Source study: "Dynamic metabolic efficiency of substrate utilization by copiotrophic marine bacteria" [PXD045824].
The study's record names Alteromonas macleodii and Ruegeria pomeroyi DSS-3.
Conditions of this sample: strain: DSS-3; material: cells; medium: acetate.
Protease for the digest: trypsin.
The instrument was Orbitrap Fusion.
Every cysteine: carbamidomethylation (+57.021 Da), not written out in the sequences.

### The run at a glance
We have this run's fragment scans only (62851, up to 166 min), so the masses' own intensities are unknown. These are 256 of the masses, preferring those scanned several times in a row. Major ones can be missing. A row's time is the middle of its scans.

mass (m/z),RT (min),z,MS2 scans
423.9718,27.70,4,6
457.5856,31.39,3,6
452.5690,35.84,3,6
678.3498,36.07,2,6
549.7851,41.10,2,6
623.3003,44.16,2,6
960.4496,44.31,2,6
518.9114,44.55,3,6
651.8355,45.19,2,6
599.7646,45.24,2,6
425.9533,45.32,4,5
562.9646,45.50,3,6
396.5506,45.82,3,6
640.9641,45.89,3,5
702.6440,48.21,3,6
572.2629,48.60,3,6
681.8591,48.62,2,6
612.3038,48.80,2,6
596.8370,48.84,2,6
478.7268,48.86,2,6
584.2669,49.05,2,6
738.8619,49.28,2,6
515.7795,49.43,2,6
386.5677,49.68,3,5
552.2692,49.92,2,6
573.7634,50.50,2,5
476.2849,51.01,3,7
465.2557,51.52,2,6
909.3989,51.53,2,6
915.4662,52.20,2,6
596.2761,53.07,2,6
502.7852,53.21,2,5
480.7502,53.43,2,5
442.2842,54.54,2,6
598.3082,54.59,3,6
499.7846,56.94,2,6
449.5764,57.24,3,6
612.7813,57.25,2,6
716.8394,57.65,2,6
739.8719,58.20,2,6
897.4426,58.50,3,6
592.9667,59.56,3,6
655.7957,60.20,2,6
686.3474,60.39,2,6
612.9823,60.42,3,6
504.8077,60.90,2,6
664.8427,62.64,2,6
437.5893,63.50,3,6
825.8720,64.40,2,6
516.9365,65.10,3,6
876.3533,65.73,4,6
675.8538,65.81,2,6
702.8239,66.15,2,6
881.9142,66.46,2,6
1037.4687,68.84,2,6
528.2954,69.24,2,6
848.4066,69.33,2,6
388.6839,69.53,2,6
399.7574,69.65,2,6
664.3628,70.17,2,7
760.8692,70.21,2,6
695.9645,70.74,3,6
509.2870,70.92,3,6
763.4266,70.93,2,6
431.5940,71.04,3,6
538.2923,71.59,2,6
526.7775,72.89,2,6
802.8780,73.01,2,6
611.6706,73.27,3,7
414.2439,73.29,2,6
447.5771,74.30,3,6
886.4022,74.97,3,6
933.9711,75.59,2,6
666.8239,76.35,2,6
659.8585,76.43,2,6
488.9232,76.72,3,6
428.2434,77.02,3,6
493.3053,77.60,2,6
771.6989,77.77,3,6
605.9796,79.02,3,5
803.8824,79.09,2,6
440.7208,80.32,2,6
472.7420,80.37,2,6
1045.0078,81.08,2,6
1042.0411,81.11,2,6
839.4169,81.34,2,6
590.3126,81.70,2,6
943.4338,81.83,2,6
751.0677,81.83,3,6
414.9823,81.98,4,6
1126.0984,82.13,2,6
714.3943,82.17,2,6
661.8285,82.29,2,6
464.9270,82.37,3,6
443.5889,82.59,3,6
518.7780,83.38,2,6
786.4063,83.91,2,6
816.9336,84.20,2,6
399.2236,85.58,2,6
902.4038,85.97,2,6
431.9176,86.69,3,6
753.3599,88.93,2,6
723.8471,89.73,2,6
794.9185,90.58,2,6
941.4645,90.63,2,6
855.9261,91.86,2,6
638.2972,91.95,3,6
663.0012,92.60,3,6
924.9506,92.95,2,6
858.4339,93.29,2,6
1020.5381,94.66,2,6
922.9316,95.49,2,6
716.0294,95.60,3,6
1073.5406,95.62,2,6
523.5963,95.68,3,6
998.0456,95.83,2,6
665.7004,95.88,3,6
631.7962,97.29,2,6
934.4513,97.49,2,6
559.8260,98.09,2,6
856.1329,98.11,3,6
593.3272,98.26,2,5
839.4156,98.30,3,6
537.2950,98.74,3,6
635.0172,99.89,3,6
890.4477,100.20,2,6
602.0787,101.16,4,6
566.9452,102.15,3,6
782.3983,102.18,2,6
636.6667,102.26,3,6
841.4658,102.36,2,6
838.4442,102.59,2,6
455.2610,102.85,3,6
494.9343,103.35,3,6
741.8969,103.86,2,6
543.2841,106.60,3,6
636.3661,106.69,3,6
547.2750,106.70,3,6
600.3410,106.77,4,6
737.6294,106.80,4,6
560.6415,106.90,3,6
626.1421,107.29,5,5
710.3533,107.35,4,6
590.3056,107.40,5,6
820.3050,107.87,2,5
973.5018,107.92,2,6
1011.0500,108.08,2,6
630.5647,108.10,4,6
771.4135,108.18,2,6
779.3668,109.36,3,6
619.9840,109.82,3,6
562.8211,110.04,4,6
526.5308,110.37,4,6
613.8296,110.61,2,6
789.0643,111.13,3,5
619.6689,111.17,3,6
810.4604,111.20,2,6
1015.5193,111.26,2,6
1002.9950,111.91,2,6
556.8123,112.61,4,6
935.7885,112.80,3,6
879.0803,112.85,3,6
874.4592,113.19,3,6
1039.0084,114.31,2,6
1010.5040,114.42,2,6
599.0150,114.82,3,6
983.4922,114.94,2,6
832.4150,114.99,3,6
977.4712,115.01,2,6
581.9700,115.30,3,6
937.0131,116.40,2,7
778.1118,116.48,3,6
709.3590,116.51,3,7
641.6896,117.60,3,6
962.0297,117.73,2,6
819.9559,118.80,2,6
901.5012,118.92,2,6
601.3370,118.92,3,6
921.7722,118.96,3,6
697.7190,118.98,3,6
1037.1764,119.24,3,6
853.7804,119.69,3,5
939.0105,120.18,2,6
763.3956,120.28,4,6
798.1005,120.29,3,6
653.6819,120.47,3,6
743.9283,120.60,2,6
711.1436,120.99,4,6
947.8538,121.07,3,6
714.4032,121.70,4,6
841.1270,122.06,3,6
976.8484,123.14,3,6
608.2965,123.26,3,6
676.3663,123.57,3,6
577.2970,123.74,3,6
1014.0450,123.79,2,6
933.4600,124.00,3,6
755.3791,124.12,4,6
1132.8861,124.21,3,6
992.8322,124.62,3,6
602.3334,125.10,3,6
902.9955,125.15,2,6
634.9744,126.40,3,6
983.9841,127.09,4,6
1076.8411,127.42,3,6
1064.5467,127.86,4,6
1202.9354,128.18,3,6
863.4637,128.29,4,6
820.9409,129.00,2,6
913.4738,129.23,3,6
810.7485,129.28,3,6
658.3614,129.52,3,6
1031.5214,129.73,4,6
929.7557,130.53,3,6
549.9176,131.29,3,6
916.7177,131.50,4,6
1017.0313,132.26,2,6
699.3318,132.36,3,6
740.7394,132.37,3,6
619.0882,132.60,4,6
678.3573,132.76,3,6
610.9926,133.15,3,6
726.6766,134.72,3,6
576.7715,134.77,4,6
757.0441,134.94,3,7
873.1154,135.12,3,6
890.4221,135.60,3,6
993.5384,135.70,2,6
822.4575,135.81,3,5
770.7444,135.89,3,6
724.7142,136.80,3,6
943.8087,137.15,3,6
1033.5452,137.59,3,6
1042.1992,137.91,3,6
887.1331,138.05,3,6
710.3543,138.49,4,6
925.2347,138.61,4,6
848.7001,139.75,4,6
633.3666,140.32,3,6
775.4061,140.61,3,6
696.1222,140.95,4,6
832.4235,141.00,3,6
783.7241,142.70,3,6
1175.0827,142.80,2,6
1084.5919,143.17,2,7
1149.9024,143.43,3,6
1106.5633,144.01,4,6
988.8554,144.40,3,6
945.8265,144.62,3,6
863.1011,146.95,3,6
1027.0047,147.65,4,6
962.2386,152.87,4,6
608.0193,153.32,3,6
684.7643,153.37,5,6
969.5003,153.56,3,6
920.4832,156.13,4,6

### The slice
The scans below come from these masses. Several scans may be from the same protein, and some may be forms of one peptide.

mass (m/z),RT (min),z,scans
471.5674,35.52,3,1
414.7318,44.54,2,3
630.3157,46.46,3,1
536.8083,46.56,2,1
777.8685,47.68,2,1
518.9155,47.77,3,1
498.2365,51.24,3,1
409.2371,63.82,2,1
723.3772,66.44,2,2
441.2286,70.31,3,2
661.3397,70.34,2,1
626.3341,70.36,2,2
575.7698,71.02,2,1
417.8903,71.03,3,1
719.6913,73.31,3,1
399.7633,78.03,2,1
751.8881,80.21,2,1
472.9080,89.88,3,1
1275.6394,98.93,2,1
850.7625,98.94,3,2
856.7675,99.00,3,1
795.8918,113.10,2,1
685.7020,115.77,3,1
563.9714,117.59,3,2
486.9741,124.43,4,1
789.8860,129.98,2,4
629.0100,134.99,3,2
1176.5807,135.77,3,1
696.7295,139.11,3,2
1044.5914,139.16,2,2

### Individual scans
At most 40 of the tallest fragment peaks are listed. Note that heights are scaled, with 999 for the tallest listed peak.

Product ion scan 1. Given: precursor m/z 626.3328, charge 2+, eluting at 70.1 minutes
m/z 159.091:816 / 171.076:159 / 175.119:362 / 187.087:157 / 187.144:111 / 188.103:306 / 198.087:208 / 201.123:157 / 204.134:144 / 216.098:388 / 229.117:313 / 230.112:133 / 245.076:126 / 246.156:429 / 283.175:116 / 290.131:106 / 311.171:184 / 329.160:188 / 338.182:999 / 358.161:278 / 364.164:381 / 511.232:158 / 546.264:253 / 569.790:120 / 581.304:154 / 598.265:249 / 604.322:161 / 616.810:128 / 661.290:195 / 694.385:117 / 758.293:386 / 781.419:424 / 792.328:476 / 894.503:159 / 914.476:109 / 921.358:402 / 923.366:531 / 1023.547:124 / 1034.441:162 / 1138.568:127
Explained peaks: 175.119 is y1, 201.123 is a2, 229.117 is b2, 338.182 is y2, 358.161 is b3, 569.790 is y9(2+), 581.304 is y4, 694.385 is y5, 781.419 is y6, 894.503 is y7, 914.476 is b8, 1023.547 is y8, 1138.568 is y9
Interpretation: IDELSLKDYR (very high, 99%)
Apparently also in the isolation window: NTLYCSFCGK/2 at m/z 625.27, with 204.134 is y2, 216.098 is b2, 364.164 is y3, 511.232 is y4, 598.265 is y5, 758.293 is y6, 921.358 is y7, 1034.441 is y8

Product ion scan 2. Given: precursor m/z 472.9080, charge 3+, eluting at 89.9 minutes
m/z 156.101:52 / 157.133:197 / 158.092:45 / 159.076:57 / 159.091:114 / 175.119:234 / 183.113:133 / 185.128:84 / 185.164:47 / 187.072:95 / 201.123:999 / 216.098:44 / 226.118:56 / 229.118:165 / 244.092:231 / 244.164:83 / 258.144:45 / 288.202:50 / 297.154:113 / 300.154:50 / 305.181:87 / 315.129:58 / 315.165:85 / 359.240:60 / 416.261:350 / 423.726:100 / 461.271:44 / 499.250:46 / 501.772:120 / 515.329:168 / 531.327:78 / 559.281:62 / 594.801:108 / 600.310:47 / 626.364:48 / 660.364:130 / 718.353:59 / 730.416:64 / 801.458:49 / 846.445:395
Explained peaks: 159.076 is internal AD-CO, 159.091 is imm. W, 187.072 is internal AD, 201.123 is a2, 229.118 is b2, 244.092 is internal ADG, 258.144 is y2-H2O, 300.154 is b3, 423.726 is y6(2+), 501.772 is y8(2+), 531.327 is y4, 559.281 is y9(2+), 594.801 is y10(2+), 660.364 is y5, 846.445 is y6
Interpretation: DLADGVWERVEK (very high, 99%)
Apparently also in the isolation window: AIQDALASQVGAIR/3 at m/z 471.60, with 175.119 is y1, 185.128 is b2, 288.202 is y2, 359.240 is y3, 416.261 is y4, 499.250 is b5, 515.329 is y5, 730.416 is y7, 801.458 is y8

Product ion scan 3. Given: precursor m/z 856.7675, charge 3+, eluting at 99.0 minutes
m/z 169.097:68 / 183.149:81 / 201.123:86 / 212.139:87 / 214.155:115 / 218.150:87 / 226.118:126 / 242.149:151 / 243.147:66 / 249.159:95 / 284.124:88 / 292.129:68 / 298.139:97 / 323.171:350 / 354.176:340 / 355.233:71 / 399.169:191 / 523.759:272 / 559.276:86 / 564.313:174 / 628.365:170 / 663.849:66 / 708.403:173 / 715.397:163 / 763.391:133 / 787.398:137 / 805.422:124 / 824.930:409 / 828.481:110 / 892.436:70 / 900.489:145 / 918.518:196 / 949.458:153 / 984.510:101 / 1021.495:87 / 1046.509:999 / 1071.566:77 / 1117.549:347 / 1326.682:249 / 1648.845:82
Explained peaks: 226.118 is internal APG, 249.159 is a2, 284.124 is internal PGE, 523.759 is y10(2+), 559.276 is y11(2+), 763.391 is y7, 787.398 is b7-H2O, 892.436 is y8, 900.489 is b8-H2O, 949.458 is y9, 1046.509 is y10, 1117.549 is y11
Interpretation: IYQAETVLPTM[Oxidation]SVAPGESAEVTTR as its M+2 isotope (high, 90%)

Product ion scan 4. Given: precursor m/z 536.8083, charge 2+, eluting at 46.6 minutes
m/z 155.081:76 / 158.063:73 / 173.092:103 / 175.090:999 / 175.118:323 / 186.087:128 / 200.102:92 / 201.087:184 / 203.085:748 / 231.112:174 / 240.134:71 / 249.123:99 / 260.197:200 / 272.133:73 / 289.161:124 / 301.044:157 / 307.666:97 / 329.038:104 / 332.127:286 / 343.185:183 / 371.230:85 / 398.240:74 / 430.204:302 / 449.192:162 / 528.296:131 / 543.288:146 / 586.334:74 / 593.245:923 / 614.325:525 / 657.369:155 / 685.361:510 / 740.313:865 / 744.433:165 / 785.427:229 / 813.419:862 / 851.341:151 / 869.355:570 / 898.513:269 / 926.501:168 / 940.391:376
Explained peaks: 260.197 is y2, 307.666 is b6(2+), 343.185 is b7(2+), 371.230 is y3-NH3, 430.204 is b4, 528.296 is parent-NH3(2+), 543.288 is b5, 586.334 is a6, 614.325 is b6, 657.369 is a7, 685.361 is b7, 785.427 is a8, 813.419 is b8, 898.513 is a9, 926.501 is b9
Interpretation: RGTDLAAQIK (very high, 99%)
Apparently also in the isolation window: MAEFGSCNR/2 at m/z 536.22, with 175.118 is y1, 203.085 is b2, 289.161 is y2, 332.127 is b3, 449.192 is y3, 593.245 is y5, 740.313 is y6, 869.355 is y7, 940.391 is y8

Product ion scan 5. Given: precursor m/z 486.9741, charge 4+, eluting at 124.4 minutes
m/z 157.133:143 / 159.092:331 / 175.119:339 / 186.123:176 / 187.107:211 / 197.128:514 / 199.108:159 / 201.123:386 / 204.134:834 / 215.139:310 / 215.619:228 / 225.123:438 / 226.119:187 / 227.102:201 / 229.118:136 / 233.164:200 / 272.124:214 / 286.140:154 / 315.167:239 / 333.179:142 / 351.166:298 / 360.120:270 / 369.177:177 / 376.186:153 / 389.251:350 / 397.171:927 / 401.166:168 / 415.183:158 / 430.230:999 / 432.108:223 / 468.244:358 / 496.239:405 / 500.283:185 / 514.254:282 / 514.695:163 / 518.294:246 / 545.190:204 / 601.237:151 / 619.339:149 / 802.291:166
Explained peaks: no assignments
Interpretation: unidentified

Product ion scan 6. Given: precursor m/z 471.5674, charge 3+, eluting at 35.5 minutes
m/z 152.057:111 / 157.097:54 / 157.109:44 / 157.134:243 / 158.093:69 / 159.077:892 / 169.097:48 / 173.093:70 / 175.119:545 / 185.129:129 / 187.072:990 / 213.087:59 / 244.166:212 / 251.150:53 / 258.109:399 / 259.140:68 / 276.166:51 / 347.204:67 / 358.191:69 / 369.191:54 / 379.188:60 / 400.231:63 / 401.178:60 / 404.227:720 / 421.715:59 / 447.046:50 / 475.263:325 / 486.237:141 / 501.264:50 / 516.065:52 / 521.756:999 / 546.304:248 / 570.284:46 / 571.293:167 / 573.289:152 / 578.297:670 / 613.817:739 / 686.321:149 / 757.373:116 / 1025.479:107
Explained peaks: 157.109 is y1-H2O, 157.134 is internal AI-CO, 158.093 is y1-NH3, 159.077 is a2, 169.097 is internal PA, 175.119 is y1, 185.129 is internal AI, 187.072 is b2, 258.109 is b3, 400.231 is y4, 401.178 is internal ERD, 421.715 is y8(2+), 486.237 is y9(2+), 521.756 is y10(2+), 571.293 is y6, 578.297 is y11(2+), 613.817 is y12(2+), 686.321 is y7, 1025.479 is y10-NH3
Interpretation: DAAIAERDGNGPAR (very high, 99%)

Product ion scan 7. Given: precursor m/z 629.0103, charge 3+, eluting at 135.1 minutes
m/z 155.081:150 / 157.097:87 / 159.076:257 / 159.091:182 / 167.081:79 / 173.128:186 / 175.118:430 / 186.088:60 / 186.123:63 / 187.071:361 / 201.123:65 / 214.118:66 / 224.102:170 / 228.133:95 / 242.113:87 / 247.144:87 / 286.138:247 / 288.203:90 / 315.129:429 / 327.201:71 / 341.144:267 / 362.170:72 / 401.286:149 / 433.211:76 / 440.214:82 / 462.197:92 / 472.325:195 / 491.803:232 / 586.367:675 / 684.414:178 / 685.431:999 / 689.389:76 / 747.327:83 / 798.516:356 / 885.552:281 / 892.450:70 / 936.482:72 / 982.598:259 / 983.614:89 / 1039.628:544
Explained peaks: 155.081 is internal GP, 157.097 is internal VG, 159.076 is a2, 173.128 is internal SL-CO, 175.118 is y1, 186.088 is internal NA, 186.123 is internal VN-CO, 187.071 is b2, 201.123 is internal SL, 214.118 is internal VN, 224.102 is internal GPS-H2O, 228.133 is internal AVG, 242.113 is internal GPS, 247.144 is internal FV, 286.138 is internal VDA, 288.203 is y2, 315.129 is b3, 327.201 is internal LVN, 362.170 is internal FVD, 401.286 is y3, 433.211 is internal FVDA, 462.197 is b4, 472.325 is y4, 491.803 is y9(2+), 586.367 is y5, 685.431 is y6, 747.327 is b7, 798.516 is y7, 885.552 is y8, 982.598 is y9, 1039.628 is y10
Interpretation: DAQFVDAVGPSLVNALIR (very high, 99%)

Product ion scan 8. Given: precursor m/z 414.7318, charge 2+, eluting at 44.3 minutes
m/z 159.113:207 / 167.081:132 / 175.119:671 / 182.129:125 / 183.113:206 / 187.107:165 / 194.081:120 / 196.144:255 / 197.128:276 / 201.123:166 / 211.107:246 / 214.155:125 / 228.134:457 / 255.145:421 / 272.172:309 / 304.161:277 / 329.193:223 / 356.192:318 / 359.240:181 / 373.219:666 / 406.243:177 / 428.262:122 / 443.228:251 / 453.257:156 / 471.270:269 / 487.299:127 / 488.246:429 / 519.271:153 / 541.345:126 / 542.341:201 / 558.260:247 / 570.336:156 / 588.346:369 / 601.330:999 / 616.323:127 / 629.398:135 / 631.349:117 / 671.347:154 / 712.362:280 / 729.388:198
Explained peaks: 175.119 is y1, 211.107 is b2-NH3, 228.134 is b2, 255.145 is y2-NH3, 272.172 is y2, 356.192 is y3-NH3, 373.219 is y3, 488.246 is y4, 601.330 is y5, 712.362 is y6-NH3, 729.388 is y6
Interpretation: VQIDTPR (very high, 99%)

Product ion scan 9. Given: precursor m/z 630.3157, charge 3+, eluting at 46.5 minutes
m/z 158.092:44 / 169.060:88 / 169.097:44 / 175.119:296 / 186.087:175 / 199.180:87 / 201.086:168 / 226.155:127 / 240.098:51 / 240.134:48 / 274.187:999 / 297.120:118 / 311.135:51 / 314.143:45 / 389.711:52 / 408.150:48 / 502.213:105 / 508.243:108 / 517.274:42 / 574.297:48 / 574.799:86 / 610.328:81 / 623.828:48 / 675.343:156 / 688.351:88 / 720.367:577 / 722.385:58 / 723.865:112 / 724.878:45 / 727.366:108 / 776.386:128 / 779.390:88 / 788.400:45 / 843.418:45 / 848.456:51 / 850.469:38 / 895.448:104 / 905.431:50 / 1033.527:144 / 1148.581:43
Explained peaks: 158.092 is a2, 169.060 is b2-NH3, 175.119 is y1, 186.087 is b2, 201.086 is internal AE, 226.155 is internal KP, 274.187 is y2, 297.120 is b3-NH3, 314.143 is b3, 517.274 is y9(2+), 574.297 is y10(2+), 574.799 is y10(2+) 13C, 623.828 is y11(2+), 688.351 is y12(2+), 720.367 is y6, 723.865 is y13(2+), 779.390 is y14-NH3(2+), 843.418 is y15-NH3(2+), 848.456 is y7
Interpretation: ANQQAEVNGQKPYADVR as its M+1 isotope (very high, 99%)

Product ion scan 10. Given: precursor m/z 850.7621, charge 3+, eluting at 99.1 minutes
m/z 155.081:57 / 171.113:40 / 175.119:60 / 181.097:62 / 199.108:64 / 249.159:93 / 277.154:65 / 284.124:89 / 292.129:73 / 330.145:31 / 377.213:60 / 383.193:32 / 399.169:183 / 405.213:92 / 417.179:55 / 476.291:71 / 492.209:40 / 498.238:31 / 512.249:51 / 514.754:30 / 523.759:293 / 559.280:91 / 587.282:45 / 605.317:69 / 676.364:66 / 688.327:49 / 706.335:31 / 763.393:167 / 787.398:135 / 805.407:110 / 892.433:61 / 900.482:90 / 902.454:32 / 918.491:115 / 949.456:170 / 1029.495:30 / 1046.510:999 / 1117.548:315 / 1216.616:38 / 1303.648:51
Explained peaks: 155.081 is internal PG, 171.113 is internal VA, 175.119 is y1, 181.097 is internal PT-H2O, 199.108 is internal PT, 249.159 is a2, 277.154 is b2, 284.124 is internal PGE, 292.129 is internal YQ, 330.145 is internal PTM, 377.213 is y3, 405.213 is b3, 417.179 is internal PTMS, 492.209 is internal YQAE, 514.754 is y10-H2O(2+), 523.759 is y10(2+), 559.280 is y11(2+), 587.282 is b5-H2O, 676.364 is y6, 688.327 is b6-H2O, 706.335 is b6, 763.393 is y7, 787.398 is b7-H2O, 805.407 is b7, 892.433 is y8, 900.482 is b8-H2O, 918.491 is b8, 949.456 is y9, 1046.510 is y10, 1117.548 is y11, 1216.616 is y12, 1303.648 is y13
Interpretation: IYQAETVLPTMSVAPGESAEVTTR (very high, 99%)

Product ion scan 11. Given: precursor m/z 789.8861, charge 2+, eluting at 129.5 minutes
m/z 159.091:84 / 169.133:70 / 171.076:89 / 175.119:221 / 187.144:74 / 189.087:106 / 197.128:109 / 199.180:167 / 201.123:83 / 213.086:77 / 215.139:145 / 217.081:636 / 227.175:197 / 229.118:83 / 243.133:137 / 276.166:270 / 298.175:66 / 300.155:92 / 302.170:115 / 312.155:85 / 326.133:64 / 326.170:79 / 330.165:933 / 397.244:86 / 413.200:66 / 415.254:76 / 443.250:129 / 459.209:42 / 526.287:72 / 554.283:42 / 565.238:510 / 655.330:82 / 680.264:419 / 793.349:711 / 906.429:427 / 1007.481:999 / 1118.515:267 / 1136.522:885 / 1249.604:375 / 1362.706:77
Explained peaks: 175.119 is y1, 187.144 is internal TL-CO, 189.087 is a2, 197.128 is internal TL-H2O, 199.180 is internal LL-CO, 201.123 is internal DL-CO, 215.139 is internal TL, 217.081 is b2, 227.175 is internal LL, 229.118 is internal DL, 243.133 is internal LE, 276.166 is y2, 302.170 is a3, 312.155 is b3-H2O, 330.165 is b3, 415.254 is a4, 443.250 is b4, 554.283 is b5-H2O, 565.238 is y4, 655.330 is b6-H2O, 680.264 is y5, 793.349 is y6, 906.429 is y7, 1007.481 is y8, 1118.515 is y9-H2O, 1136.522 is y9, 1249.604 is y10
Interpretation: TDLLETLLDCETR (very high, 99%)

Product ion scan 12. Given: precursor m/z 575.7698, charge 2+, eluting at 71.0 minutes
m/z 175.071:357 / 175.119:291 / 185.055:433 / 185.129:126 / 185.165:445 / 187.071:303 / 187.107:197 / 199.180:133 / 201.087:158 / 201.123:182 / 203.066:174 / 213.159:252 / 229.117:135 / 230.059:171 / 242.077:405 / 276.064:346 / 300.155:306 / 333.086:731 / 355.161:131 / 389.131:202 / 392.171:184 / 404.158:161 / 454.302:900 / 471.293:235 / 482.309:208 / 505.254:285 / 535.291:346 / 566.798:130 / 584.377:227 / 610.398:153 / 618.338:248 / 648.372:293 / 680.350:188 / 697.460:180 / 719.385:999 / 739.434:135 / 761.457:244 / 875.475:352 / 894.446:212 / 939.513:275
Explained peaks: 175.119 is y1, 276.064 is b2, 333.086 is b3, 392.171 is y3, 505.254 is y4, 618.338 is y5, 719.385 is y6, 875.475 is y8
Interpretation: CDGVTLLCGR (low, 50%) or CDGVTLICGR (low, 50%)
Mass alone cannot separate the I and L versions.
Apparently also in the isolation window: DSGELIAM[Oxidation]AVK/2 at m/z 575.29, with 203.066 is b2, 389.131 is b4, 535.291 is y5, 648.372 is y6, 761.457 is y7

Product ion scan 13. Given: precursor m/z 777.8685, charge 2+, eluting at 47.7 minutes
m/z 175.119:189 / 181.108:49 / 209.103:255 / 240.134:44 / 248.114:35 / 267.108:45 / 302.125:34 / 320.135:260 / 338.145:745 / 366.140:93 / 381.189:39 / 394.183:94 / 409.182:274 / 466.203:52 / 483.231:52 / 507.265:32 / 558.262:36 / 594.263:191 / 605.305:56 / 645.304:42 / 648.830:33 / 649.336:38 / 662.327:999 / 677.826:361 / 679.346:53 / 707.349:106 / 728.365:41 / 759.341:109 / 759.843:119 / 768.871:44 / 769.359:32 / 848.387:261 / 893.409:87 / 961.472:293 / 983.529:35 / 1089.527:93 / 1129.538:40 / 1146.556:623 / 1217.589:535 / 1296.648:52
Explained peaks: 175.119 is y1, 181.108 is internal HA-CO, 209.103 is internal HA, 267.108 is internal EH, 320.135 is b3-H2O, 338.145 is b3, 381.189 is a4, 394.183 is internal HAGQ, 409.182 is b4, 466.203 is b5, 594.263 is b6, 605.305 is y5, 645.304 is y6-NH3, 662.327 is y6, 677.826 is y13(2+), 679.346 is a7, 707.349 is b7, 759.341 is y7-H2O, 768.871 is parent-H2O(2+), 769.359 is parent-NH3(2+), 848.387 is y8, 893.409 is b9, 961.472 is y9, 1089.527 is y10, 1129.538 is y11-NH3, 1146.556 is y11, 1217.589 is y12
Interpretation: AEHAGQLADGPTMTR (very high, 99%)

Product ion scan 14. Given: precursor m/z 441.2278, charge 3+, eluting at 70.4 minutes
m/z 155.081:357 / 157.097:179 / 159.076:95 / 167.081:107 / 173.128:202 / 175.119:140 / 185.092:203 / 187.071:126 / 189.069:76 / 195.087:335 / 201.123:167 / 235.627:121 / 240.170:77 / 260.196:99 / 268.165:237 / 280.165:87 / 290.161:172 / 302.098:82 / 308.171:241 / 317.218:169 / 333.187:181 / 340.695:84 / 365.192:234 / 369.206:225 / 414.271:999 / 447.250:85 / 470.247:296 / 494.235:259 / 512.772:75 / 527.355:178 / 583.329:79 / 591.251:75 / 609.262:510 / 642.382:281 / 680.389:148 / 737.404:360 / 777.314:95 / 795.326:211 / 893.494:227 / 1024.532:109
Explained peaks: 155.081 is internal PG, 159.076 is internal GE-CO, 187.071 is internal GE, 195.087 is b2, 260.196 is y2, 268.165 is internal LPG, 290.161 is b3-H2O, 302.098 is internal GED, 308.171 is b3, 317.218 is y3, 365.192 is b4, 414.271 is y4, 470.247 is y9-H2O(2+), 494.235 is b5, 527.355 is y5, 591.251 is b6-H2O, 609.262 is b6, 642.382 is y6, 777.314 is b8-H2O, 795.326 is b8
Interpretation: HGIGEDADLPGLK (very high, 99%)

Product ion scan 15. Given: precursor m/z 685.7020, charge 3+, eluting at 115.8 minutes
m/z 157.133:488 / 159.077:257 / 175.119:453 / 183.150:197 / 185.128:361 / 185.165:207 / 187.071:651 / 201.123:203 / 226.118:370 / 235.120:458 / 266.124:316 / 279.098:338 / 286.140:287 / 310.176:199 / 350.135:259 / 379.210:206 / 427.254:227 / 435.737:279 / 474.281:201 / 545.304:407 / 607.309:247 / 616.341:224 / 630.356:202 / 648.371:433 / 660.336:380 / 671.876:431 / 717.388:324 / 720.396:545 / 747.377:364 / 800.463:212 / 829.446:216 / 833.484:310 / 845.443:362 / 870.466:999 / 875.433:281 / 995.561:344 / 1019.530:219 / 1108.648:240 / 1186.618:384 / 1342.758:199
Explained peaks: 159.077 is a2, 187.071 is b2, 286.140 is b3, 310.176 is y2, 648.371 is y5, 671.876 is y11(2+), 995.561 is y8, 1108.648 is y9, 1342.758 is y11
Interpretation: EGVLNAEPHISFLPQLYK (high, 90%)
Apparently also in the isolation window: AIELIDAGGESMPLDDLAAR/3 at m/z 686.34, with 175.119 is y1, 185.128 is b2, 427.254 is b4, 545.304 is y5, 660.336 is y6, 870.466 is y8

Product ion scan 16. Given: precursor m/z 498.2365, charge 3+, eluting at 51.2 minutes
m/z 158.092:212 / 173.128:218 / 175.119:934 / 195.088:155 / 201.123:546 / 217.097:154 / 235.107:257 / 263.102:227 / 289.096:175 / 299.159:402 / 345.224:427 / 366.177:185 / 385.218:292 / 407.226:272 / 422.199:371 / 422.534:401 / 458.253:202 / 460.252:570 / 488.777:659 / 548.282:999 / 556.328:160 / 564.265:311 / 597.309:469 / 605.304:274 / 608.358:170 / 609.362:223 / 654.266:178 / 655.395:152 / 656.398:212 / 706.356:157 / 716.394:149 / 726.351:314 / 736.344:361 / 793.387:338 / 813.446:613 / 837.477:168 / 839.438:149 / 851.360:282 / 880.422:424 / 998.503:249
Explained peaks: 158.092 is y1-NH3, 175.119 is y1, 201.123 is a2, 289.096 is internal GCA, 299.159 is y5(2+), 345.224 is y3, 366.177 is b3, 422.199 is y11(3+), 422.534 is y11(3+) 13C, 460.252 is y4, 564.265 is y10(2+), 597.309 is y5, 654.266 is b6, 726.351 is y6, 839.438 is y7
Interpretation: DLHGCALEHDAVR (very high, 99%)

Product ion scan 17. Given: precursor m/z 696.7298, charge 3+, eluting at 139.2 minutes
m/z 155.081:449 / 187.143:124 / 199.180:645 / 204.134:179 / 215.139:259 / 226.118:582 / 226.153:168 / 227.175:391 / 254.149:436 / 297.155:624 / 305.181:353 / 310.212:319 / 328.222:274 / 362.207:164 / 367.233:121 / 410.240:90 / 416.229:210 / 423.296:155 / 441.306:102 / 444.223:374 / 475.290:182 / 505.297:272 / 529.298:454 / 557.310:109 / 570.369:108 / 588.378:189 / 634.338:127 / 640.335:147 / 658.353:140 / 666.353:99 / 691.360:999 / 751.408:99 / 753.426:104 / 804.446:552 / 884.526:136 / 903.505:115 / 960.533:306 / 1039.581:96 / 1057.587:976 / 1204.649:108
Explained peaks: 155.081 is internal PG, 187.143 is internal IT-CO, 199.180 is a2, 204.134 is y2, 215.139 is internal IT, 226.118 is internal PQ, 227.175 is b2, 254.149 is internal PGV, 297.155 is internal PQA, 305.181 is y3, 310.212 is b3-H2O, 328.222 is b3, 362.207 is internal TLF, 367.233 is internal PGVL, 423.296 is b4-H2O, 441.306 is b4, 444.223 is internal FPQA, 475.290 is internal ITLF, 505.297 is y5, 529.298 is y11(2+), 570.369 is b5-H2O, 588.378 is b5, 634.338 is y6, 691.360 is y7, 804.446 is y8, 884.526 is b8, 903.505 is y9, 960.533 is y10, 1039.581 is y11-H2O, 1057.587 is y11, 1204.649 is y12
Interpretation: IITLFPQAFPGVLGESLTGK (very high, 99%)

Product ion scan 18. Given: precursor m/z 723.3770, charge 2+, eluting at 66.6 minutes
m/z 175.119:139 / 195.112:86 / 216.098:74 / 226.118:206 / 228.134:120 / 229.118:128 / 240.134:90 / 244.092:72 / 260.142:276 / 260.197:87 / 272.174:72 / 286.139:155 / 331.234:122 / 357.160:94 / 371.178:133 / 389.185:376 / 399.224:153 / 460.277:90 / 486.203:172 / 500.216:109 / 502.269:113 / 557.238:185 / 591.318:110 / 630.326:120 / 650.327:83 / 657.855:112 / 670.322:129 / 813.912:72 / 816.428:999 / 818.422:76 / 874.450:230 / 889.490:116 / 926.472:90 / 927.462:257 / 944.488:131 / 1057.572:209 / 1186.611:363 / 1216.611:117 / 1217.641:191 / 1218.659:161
Explained peaks: 226.118 is internal QP, 260.142 is b2, 260.197 is y2, 331.234 is y3, 357.160 is internal PQM, 371.178 is b3-H2O, 389.185 is b3, 460.277 is y4, 486.203 is internal PQME, 502.269 is b4, 557.238 is internal PQMEA, 591.318 is y5, 630.326 is b5, 650.327 is b11(2+), 657.855 is y11(2+), 670.322 is internal PQMEAL, 816.428 is y7, 926.472 is y8-H2O, 927.462 is y8-NH3, 944.488 is y8, 1057.572 is y9, 1186.611 is y10
Interpretation: MKELQPQMEALK (very high, 99%)

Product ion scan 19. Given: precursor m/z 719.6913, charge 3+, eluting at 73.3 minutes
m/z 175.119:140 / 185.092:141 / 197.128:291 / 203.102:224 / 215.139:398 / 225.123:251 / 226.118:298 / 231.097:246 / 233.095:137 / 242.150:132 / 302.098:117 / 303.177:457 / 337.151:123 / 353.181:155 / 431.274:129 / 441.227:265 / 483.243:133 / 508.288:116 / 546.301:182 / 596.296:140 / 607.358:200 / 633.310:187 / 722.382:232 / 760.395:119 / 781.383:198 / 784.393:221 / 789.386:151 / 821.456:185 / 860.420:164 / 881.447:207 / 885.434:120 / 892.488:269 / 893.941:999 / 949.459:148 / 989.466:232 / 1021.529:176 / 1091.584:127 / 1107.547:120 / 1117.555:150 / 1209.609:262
Explained peaks: 215.139 is a2, 225.123 is b2-H2O, 226.118 is internal QP, 242.150 is internal LQ, 353.181 is b3-H2O, 431.274 is y3, 546.301 is y4, 596.296 is b5, 781.383 is y14(2+), 789.386 is y7, 860.420 is y8, 885.434 is y16-NH3(2+), 893.941 is y16(2+), 949.459 is y17-NH3(2+), 989.466 is y9, 1117.555 is y10
Interpretation: ELQPQMEALKEAAGDDRQK (high, 90%)
Apparently also in the isolation window: TESTEAVDVGLYR/2 at m/z 720.35, with 175.119 is y1, 231.097 is b2, 508.288 is y4, 607.358 is y5, 722.382 is y6, 821.456 is y7, 892.488 is y8, 1021.529 is y9, 1209.609 is y11

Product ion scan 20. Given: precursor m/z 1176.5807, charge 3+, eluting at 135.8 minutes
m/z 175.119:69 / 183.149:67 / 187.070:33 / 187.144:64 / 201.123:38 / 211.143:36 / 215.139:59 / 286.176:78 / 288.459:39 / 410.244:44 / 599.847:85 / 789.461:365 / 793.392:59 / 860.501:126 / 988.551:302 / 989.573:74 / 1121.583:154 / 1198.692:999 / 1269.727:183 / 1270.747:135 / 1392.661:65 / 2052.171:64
Explained peaks: 175.119 is y1, 183.149 is internal PI-CO, 187.144 is a2, 201.123 is internal TV, 211.143 is internal PI, 215.139 is b2, 286.176 is b3, 599.847 is y12(2+), 789.461 is y7, 860.501 is y8, 988.551 is y10, 1121.583 is y23(2+), 1198.692 is y12, 1269.727 is y13
Interpretation: TLAVDEDYMFTVTQSVENGSAAPIGAAPYGILAR (high, 90%)

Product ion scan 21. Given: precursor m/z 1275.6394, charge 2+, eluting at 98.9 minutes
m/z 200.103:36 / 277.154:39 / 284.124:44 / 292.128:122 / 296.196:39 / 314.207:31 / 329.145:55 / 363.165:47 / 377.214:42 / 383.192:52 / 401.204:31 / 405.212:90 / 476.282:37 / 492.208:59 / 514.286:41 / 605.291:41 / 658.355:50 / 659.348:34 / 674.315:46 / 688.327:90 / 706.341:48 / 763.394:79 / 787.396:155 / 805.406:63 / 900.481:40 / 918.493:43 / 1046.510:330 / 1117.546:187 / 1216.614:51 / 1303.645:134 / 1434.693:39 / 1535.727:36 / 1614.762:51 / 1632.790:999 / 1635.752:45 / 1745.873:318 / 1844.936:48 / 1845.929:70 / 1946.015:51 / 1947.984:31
The same neutral mass as scan 10, at another charge and at about the same time. The peaks in common include scan 10's b7, b8, y3, y7, y10, y11, y12 and y13.
Explained peaks: 200.103 is internal QA, 277.154 is b2, 284.124 is internal PGE, 292.128 is internal YQ, 296.196 is internal TVL-H2O, 314.207 is internal TVL, 329.145 is internal QAE, 363.165 is internal YQA, 377.214 is y3, 401.204 is internal AETV, 405.212 is b3, 476.282 is y4, 492.208 is internal YQAE, 605.291 is b5, 658.355 is y6-H2O, 688.327 is b6-H2O, 706.341 is b6, 763.394 is y7, 787.396 is b7-H2O, 805.406 is b7, 900.481 is b8-H2O, 918.493 is b8, 1046.510 is y10, 1117.546 is y11, 1216.614 is y12, 1303.645 is y13, 1434.693 is y14, 1535.727 is y15, 1614.762 is y16-H2O, 1632.790 is y16, 1745.873 is y17, 1844.936 is y18, 1845.929 is y18 13C
Interpretation: IYQAETVLPTMSVAPGESAEVTTR (very high, 99%)

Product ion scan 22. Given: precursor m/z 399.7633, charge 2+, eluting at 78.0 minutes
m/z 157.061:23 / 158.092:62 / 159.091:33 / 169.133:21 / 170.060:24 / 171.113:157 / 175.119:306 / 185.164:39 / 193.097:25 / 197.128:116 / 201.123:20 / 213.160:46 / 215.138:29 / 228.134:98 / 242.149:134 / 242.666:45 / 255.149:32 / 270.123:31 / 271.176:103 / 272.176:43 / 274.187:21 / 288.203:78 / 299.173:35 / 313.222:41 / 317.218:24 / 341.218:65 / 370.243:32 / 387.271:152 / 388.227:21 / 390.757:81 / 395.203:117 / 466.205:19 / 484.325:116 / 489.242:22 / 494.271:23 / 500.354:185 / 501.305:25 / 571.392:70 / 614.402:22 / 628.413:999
Explained peaks: 158.092 is y1-NH3, 171.113 is b2, 175.119 is y1, 185.164 is internal LV-CO, 213.160 is internal LV, 228.134 is b3, 242.149 is internal IGA, 271.176 is y2-NH3, 288.203 is y2, 299.173 is b4, 341.218 is internal GALV, 370.243 is y3-NH3, 387.271 is y3, 390.757 is parent-H2O(2+), 500.354 is y4, 571.392 is y5, 628.413 is y6
Interpretation: GIGALVIR (moderate, 65%) or GIGALVLR (very low, 35%)
Mass alone cannot separate the I and L versions.

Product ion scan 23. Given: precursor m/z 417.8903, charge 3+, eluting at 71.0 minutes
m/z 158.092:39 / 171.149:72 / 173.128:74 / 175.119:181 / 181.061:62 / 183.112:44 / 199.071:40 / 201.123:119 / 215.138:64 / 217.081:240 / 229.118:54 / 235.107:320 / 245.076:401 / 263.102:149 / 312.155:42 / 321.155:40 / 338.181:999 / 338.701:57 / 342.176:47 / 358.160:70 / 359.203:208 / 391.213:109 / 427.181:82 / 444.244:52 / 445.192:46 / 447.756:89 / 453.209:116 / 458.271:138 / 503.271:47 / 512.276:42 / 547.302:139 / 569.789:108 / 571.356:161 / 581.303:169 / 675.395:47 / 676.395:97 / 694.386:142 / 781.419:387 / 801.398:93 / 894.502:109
Same neutral mass as scan 1, at another charge. Recurring here: scan 1's b3, y1, y2, y4, y5, y6, y7 and y9(2+).
Explained peaks: 158.092 is y1-NH3, 175.119 is y1, 201.123 is a2, 217.081 is internal DE-CO, 229.118 is b2, 245.076 is internal DE, 321.155 is y2-NH3, 338.181 is y2, 358.160 is b3, 391.213 is y6(2+), 444.244 is internal SLKD, 445.192 is internal DELS, 447.756 is y7(2+), 453.209 is y3, 503.271 is y8-H2O(2+), 512.276 is y8(2+), 569.789 is y9(2+), 581.303 is y4, 694.386 is y5, 781.419 is y6, 894.502 is y7
Interpretation: IDELSLKDYR (very high, 99%)

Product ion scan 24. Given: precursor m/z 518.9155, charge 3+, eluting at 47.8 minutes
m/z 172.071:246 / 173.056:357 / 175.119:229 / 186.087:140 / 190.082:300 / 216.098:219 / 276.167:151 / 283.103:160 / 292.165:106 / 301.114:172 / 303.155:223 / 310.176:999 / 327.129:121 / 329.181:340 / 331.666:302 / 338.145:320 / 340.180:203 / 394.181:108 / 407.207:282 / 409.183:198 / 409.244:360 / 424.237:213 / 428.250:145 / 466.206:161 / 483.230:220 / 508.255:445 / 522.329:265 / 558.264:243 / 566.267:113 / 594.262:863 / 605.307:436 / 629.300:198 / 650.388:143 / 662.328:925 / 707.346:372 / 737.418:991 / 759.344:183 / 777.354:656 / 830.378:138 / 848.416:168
Same neutral mass as scan 13, at another charge and at about the same time. Shared peaks include scan 13's b3, b4, b5, b6, b7, y1, y5 and y6.
Explained peaks: 175.119 is y1, 186.087 is internal GQ, 276.167 is y2, 303.155 is y5(2+), 331.666 is y6(2+), 338.145 is b3, 394.181 is internal HAGQ, 407.207 is y3, 409.183 is b4, 466.206 is b5, 508.255 is y4, 566.267 is a6, 594.262 is b6, 605.307 is y5, 662.328 is y6, 707.346 is b7, 759.344 is y7-H2O, 777.354 is y7, 830.378 is y8-H2O
Interpretation: AEHAGQLADGPTMTR (very high, 99%)
Apparently also in the isolation window: DGQSQLVYK/2 at m/z 519.27, with 173.056 is b2, 301.114 is b3, 310.176 is y2, 409.244 is y3, 522.329 is y4, 650.388 is y5, 737.418 is y6

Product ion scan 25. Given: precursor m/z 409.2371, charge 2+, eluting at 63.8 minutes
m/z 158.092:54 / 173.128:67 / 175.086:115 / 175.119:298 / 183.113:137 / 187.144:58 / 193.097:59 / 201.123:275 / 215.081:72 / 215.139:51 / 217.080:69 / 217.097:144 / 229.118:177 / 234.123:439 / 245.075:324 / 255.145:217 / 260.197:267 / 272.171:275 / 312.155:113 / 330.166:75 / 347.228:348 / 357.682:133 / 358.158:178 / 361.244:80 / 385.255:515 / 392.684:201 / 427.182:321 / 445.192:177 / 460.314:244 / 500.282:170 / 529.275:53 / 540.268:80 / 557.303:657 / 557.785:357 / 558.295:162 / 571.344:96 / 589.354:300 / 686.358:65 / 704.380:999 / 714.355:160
Relative to scan 23, this peptide measures about 434.19 Da lighter. The peaks in common include that scan's b2 and b3. Moved by the same mass: that scan's y5 to 260.197 (y2 here), y6 to 347.228 (y3 here), y7 to 460.314 (y4 here).
Explained peaks: 201.123 is a2, 229.118 is b2, 260.197 is y2, 330.166 is a3, 347.228 is y3, 358.158 is b3, 445.192 is internal DELS, 460.314 is y4, 540.268 is b5-H2O, 571.344 is y5-H2O, 589.354 is y5, 704.380 is y6
Interpretation: IDELSLK (very high, 99%)

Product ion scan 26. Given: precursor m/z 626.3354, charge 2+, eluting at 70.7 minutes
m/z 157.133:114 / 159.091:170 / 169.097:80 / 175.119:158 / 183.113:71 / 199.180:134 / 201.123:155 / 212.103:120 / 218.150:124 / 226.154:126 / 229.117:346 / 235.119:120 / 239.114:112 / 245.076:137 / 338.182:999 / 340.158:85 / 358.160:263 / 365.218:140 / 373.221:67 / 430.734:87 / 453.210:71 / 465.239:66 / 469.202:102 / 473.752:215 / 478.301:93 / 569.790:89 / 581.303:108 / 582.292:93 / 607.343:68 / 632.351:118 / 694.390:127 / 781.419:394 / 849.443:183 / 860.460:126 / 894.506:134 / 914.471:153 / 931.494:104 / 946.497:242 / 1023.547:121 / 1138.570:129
The same precursor as scan 1. Shared peaks include scan 1's y2, y4, y5, y6, y7, y8, y9 and y9(2+).
Explained peaks: 175.119 is y1, 201.123 is a2, 229.117 is b2, 245.076 is internal DE, 338.182 is y2, 358.160 is b3, 453.210 is y3, 569.790 is y9(2+), 581.303 is y4, 694.390 is y5, 781.419 is y6, 894.506 is y7, 1023.547 is y8, 1138.570 is y9
Interpretation: IDELSLKDYR (high, 90%)
Apparently also in the isolation window: KPHTPALDAPNQELFAK/3 at m/z 626.33, with 218.150 is y2, 226.154 is b2, 365.218 is y3, 478.301 is y4, 607.343 is y5, 632.351 is b6, 849.443 is y7, 860.460 is b8, 931.494 is b9, 946.497 is y8

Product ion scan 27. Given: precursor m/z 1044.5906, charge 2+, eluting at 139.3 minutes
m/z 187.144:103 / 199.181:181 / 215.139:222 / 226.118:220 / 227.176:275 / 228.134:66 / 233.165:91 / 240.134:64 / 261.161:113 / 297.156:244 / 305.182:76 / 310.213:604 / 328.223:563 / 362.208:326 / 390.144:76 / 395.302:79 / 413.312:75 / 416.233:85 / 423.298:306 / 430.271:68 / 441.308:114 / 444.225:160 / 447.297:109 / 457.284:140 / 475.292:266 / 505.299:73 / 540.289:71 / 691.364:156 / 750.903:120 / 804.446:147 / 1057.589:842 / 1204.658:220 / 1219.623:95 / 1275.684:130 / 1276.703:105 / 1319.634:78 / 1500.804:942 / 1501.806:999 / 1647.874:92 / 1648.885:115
The same neutral mass as scan 17, at another charge and at about the same time. Recurring here: scan 17's b3, b4, y3, y5, y7, y8, y11 and y12.
Explained peaks: 187.144 is internal IT-CO, 199.181 is a2, 215.139 is internal IT, 226.118 is internal PQ, 227.176 is b2, 233.165 is internal LF-CO, 261.161 is internal LF, 297.156 is internal PQA, 305.182 is y3, 310.213 is b3-H2O, 328.223 is b3, 362.208 is internal TLF, 413.312 is a4, 423.298 is b4-H2O, 441.308 is b4, 444.225 is internal FPQA, 475.292 is internal ITLF, 505.299 is y5, 691.364 is y7, 750.903 is y15(2+), 804.446 is y8, 1057.589 is y11, 1204.658 is y12, 1275.684 is y13, 1500.804 is y15, 1501.806 is y15 13C, 1647.874 is y16, 1648.885 is y16 13C
Interpretation: IITLFPQAFPGVLGESLTGK (very high, 99%)

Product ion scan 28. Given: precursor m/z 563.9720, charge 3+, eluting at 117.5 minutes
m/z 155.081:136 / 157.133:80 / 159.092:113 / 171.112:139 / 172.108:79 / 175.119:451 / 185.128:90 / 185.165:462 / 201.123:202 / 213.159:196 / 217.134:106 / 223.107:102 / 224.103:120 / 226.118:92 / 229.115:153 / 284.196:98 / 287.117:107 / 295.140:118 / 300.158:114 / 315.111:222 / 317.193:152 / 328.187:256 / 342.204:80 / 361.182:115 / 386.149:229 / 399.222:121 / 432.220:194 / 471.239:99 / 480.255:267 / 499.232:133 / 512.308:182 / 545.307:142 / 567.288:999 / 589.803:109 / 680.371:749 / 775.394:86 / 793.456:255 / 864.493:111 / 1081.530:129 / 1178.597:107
Explained peaks: 155.081 is internal PG, 157.133 is internal LA-CO, 175.119 is y1, 185.128 is internal LA, 185.165 is a2, 201.123 is internal LS, 213.159 is b2, 226.118 is internal APG, 315.111 is internal PGC, 317.193 is y3, 328.187 is b3, 342.204 is internal LDL, 386.149 is internal APGC, 480.255 is y4, 499.232 is internal PGCAL, 512.308 is b5, 567.288 is y5, 589.803 is y11(2+), 680.371 is y6, 793.456 is y7, 864.493 is y8, 1178.597 is y11
Interpretation: VLDLAPGCALLSYAAR (very high, 99%)
Apparently also in the isolation window: GLSPFPGAWTEIAGER/3 at m/z 563.29, with 171.112 is b2, 361.182 is y3, 432.220 is y4, 545.307 is y5, 775.394 is y7

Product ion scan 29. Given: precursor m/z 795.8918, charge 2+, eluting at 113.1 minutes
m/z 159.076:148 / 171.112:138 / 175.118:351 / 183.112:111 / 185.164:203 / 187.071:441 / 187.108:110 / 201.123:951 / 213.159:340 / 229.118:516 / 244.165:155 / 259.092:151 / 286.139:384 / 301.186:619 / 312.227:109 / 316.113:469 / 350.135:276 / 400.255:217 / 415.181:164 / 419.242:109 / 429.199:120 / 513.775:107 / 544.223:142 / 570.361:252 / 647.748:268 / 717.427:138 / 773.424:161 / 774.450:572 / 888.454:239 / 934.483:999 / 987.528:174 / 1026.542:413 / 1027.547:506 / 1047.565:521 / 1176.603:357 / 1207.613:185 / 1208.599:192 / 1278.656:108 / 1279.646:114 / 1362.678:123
Explained peaks: 159.076 is internal GE-CO, 171.112 is internal LG, 185.164 is internal LV-CO, 187.071 is internal GE, 201.123 is a2, 213.159 is internal LV, 229.118 is b2, 244.165 is y2, 259.092 is internal EE, 286.139 is b3, 301.186 is y3, 316.113 is internal GEE, 400.255 is y4, 415.181 is b4, 429.199 is internal LGEE, 544.223 is b5, 570.361 is y6, 717.427 is y7, 774.450 is y8, 934.483 is y9, 1047.565 is y10, 1176.603 is y11, 1362.678 is y13
Interpretation: DLGEEICGFGLVGPK (very high, 99%)

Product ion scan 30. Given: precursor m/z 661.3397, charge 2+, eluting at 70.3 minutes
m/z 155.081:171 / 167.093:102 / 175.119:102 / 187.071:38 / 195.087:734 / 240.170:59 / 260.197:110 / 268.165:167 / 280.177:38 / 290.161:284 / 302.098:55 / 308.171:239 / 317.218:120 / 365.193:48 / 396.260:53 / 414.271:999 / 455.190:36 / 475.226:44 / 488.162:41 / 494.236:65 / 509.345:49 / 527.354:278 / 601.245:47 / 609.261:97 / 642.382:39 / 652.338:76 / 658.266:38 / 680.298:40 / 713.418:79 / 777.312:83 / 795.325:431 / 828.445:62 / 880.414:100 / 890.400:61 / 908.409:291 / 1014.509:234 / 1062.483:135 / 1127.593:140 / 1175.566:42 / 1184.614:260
Same neutral mass as scan 14, in a different charge state and at about the same time. Shared peaks include that scan's b5, b6, b8, y2, y3, y4, y5 and y6.
Explained peaks: 155.081 is internal PG, 167.093 is a2, 187.071 is internal GE, 195.087 is b2, 260.197 is y2, 268.165 is internal LPG, 280.177 is a3, 290.161 is b3-H2O, 302.098 is internal GED, 308.171 is b3, 317.218 is y3, 365.193 is b4, 396.260 is y4-H2O, 414.271 is y4, 494.236 is b5, 527.354 is y5, 609.261 is b6, 642.382 is y6, 652.338 is parent-H2O(2+), 680.298 is b7, 713.418 is y7, 777.312 is b8-H2O, 795.325 is b8, 828.445 is y8, 880.414 is a9, 890.400 is b9-H2O, 908.409 is b9, 1014.509 is y10, 1062.483 is b11, 1127.593 is y11, 1175.566 is b12, 1184.614 is y12
Interpretation: HGIGEDADLPGLK (very high, 99%)

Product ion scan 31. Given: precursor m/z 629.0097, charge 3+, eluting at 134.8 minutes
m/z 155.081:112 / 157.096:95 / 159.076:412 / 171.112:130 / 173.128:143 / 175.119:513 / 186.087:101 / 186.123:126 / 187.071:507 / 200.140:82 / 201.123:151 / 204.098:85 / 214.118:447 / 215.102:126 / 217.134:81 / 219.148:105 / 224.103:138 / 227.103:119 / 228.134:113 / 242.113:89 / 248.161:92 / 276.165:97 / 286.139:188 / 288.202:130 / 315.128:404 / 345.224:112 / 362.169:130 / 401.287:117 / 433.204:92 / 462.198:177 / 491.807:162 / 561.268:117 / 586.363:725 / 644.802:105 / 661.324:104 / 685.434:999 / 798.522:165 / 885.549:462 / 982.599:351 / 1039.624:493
Same precursor as scan 7 and at about the same time. Shared peaks include that scan's y3, y5, y6, y7, y8, y9, y9(2+) and y10.
Explained peaks: 155.081 is internal GP, 157.096 is internal VG, 159.076 is a2, 171.112 is internal AV, 173.128 is internal SL-CO, 175.119 is y1, 186.087 is internal NA, 186.123 is internal VN-CO, 187.071 is b2, 201.123 is internal SL, 214.118 is internal VN, 215.102 is internal VD, 224.103 is internal GPS-H2O, 228.134 is internal AVG, 242.113 is internal GPS, 286.139 is internal VDA, 288.202 is y2, 315.128 is b3, 362.169 is internal FVD, 401.287 is y3, 433.204 is internal FVDA, 462.198 is b4, 491.807 is y9(2+), 561.268 is b5, 586.363 is y5, 685.434 is y6, 798.522 is y7, 885.549 is y8, 982.599 is y9, 1039.624 is y10
Interpretation: DAQFVDAVGPSLVNALIR (very high, 99%)

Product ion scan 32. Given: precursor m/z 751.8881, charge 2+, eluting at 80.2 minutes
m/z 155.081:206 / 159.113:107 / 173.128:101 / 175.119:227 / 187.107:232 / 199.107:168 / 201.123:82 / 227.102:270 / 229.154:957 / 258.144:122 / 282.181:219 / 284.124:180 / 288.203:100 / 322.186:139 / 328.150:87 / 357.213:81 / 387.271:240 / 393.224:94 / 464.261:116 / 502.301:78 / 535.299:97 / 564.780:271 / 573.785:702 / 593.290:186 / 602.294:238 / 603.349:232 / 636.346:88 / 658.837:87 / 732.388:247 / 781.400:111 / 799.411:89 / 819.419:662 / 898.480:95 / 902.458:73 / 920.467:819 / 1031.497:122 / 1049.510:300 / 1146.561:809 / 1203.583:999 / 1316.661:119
Explained peaks: 155.081 is internal GP, 159.113 is a2, 173.128 is internal SL-CO, 175.119 is y1, 187.107 is b2, 199.107 is internal PE-CO, 201.123 is internal SL, 227.102 is internal PE, 258.144 is internal SLG, 282.181 is b3-H2O, 284.124 is internal GPE, 288.203 is y2, 328.150 is internal PET, 357.213 is b4, 387.271 is y3, 502.301 is y4, 564.780 is y10-H2O(2+), 573.785 is y10(2+), 593.290 is y11-H2O(2+), 602.294 is y11(2+), 603.349 is y5, 658.837 is y12(2+), 732.388 is y6, 819.419 is y7, 902.458 is y8-H2O, 920.467 is y8, 1031.497 is y9-H2O, 1049.510 is y9, 1146.561 is y10, 1203.583 is y11, 1316.661 is y12
Interpretation: VSLGPETSETDVLR (very high, 99%)

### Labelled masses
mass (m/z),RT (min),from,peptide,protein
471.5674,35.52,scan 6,DAAIAERDGNGPAR,Aminomethyl transferase family protein (Q5LVY1)
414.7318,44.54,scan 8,VQIDTPR,yidC
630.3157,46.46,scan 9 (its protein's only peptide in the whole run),ANQQAEVNGQKPYADVR as its M+1 isotope,"Dipeptide ABC transporter, periplasmic dipeptide-binding protein (Q5LP03) (rests on one peptide)"
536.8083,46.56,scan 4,RGTDLAAQIK,Cysteine desulfurase (V5UYX4)
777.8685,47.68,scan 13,AEHAGQLADGPTMTR,DUF4440 domain-containing protein (Q5LTS8)
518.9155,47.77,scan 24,AEHAGQLADGPTMTR,DUF4440 domain-containing protein (Q5LTS8)
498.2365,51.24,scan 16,DLHGCALEHDAVR,Cysteine desulfurase (V5UYX4)
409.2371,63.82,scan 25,IDELSLK,yidC
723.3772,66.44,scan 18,MKELQPQMEALK,yidC
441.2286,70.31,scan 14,HGIGEDADLPGLK,yidC
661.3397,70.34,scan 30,HGIGEDADLPGLK,yidC
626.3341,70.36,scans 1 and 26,IDELSLKDYR,yidC
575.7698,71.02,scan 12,CDGVTLLCGR (I or L uncertain),trmD
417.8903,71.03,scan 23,IDELSLKDYR,yidC
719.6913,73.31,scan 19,ELQPQMEALKEAAGDDRQK,yidC
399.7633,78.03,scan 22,GIGALVIR (I or L uncertain),Cysteine desulfurase (V5UYX4)
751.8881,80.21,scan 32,VSLGPETSETDVLR,Cysteine desulfurase (V5UYX4)
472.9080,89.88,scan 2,DLADGVWERVEK,Cysteine desulfurase (V5UYX4)
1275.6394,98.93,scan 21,IYQAETVLPTMSVAPGESAEVTTR,yidC
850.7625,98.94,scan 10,IYQAETVLPTMSVAPGESAEVTTR,yidC
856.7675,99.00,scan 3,IYQAETVLPTM[Oxidation]SVAPGESAEVTTR as its M+2 isotope,yidC
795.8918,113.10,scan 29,DLGEEICGFGLVGPK,Aminomethyl transferase family protein (Q5LVY1)
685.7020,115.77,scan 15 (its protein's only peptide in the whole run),EGVLNAEPHISFLPQLYK,"Dipeptide ABC transporter, periplasmic dipeptide-binding protein (Q5LP03) (rests on one peptide)"
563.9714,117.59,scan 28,VLDLAPGCALLSYAAR,DUF4440 domain-containing protein (Q5LTS8)
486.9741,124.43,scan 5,unassigned,-
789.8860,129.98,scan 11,TDLLETLLDCETR,DUF4440 domain-containing protein (Q5LTS8)
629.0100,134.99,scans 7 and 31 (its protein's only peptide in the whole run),DAQFVDAVGPSLVNALIR,"Transcriptional regulator, LuxR family (Q5LTC6) (rests on one peptide)"
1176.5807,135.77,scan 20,TLAVDEDYMFTVTQSVENGSAAPIGAAPYGILAR,yidC
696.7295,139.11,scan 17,IITLFPQAFPGVLGESLTGK,trmD
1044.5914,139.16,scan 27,IITLFPQAFPGVLGESLTGK,trmD

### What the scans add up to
- Scans 1, 3, 8, 10, 14, 18, 19, 20, 21, 23, 25, 26 and 30: 8 peptides of Membrane protein insertase YidC (yidC, Q5LW11). These scans cover residues 78-84, 96-105, 180-226, 306-329 and 410-430 of its 609 residues.
- Scans 2, 4, 16, 22 and 32: 5 peptides of Cysteine desulfurase (SPO2024, V5UYX4). These scans cover residues 81-93, 171-188, 219-230 and 316-329 of its 346 residues.
- Scans 6 and 29: 2 peptides of Aminomethyl transferase family protein (SPO0564, Q5LVY1). These scans cover residues 569-583 and 702-715 of its 802 residues.
- Scans 9 and 15: 2 peptides of Dipeptide ABC transporter, periplasmic dipeptide-binding protein (SPO3049, Q5LP03). These scans cover residues 325-341 and 535-552 of its 556 residues.
- Scans 11, 13, 24 and 28: 3 peptides of DUF4440 domain-containing protein (SPO1334, Q5LTS8). These scans cover residues 2-14, 47-61 and 69-84 of its 122 residues.
- Scans 12, 17 and 27: 2 peptides of tRNA (guanine-N(1)-)-methyltransferase (trmD, A0A850LD91). These scans cover residues 38-57 and 138-147 of its 266 residues.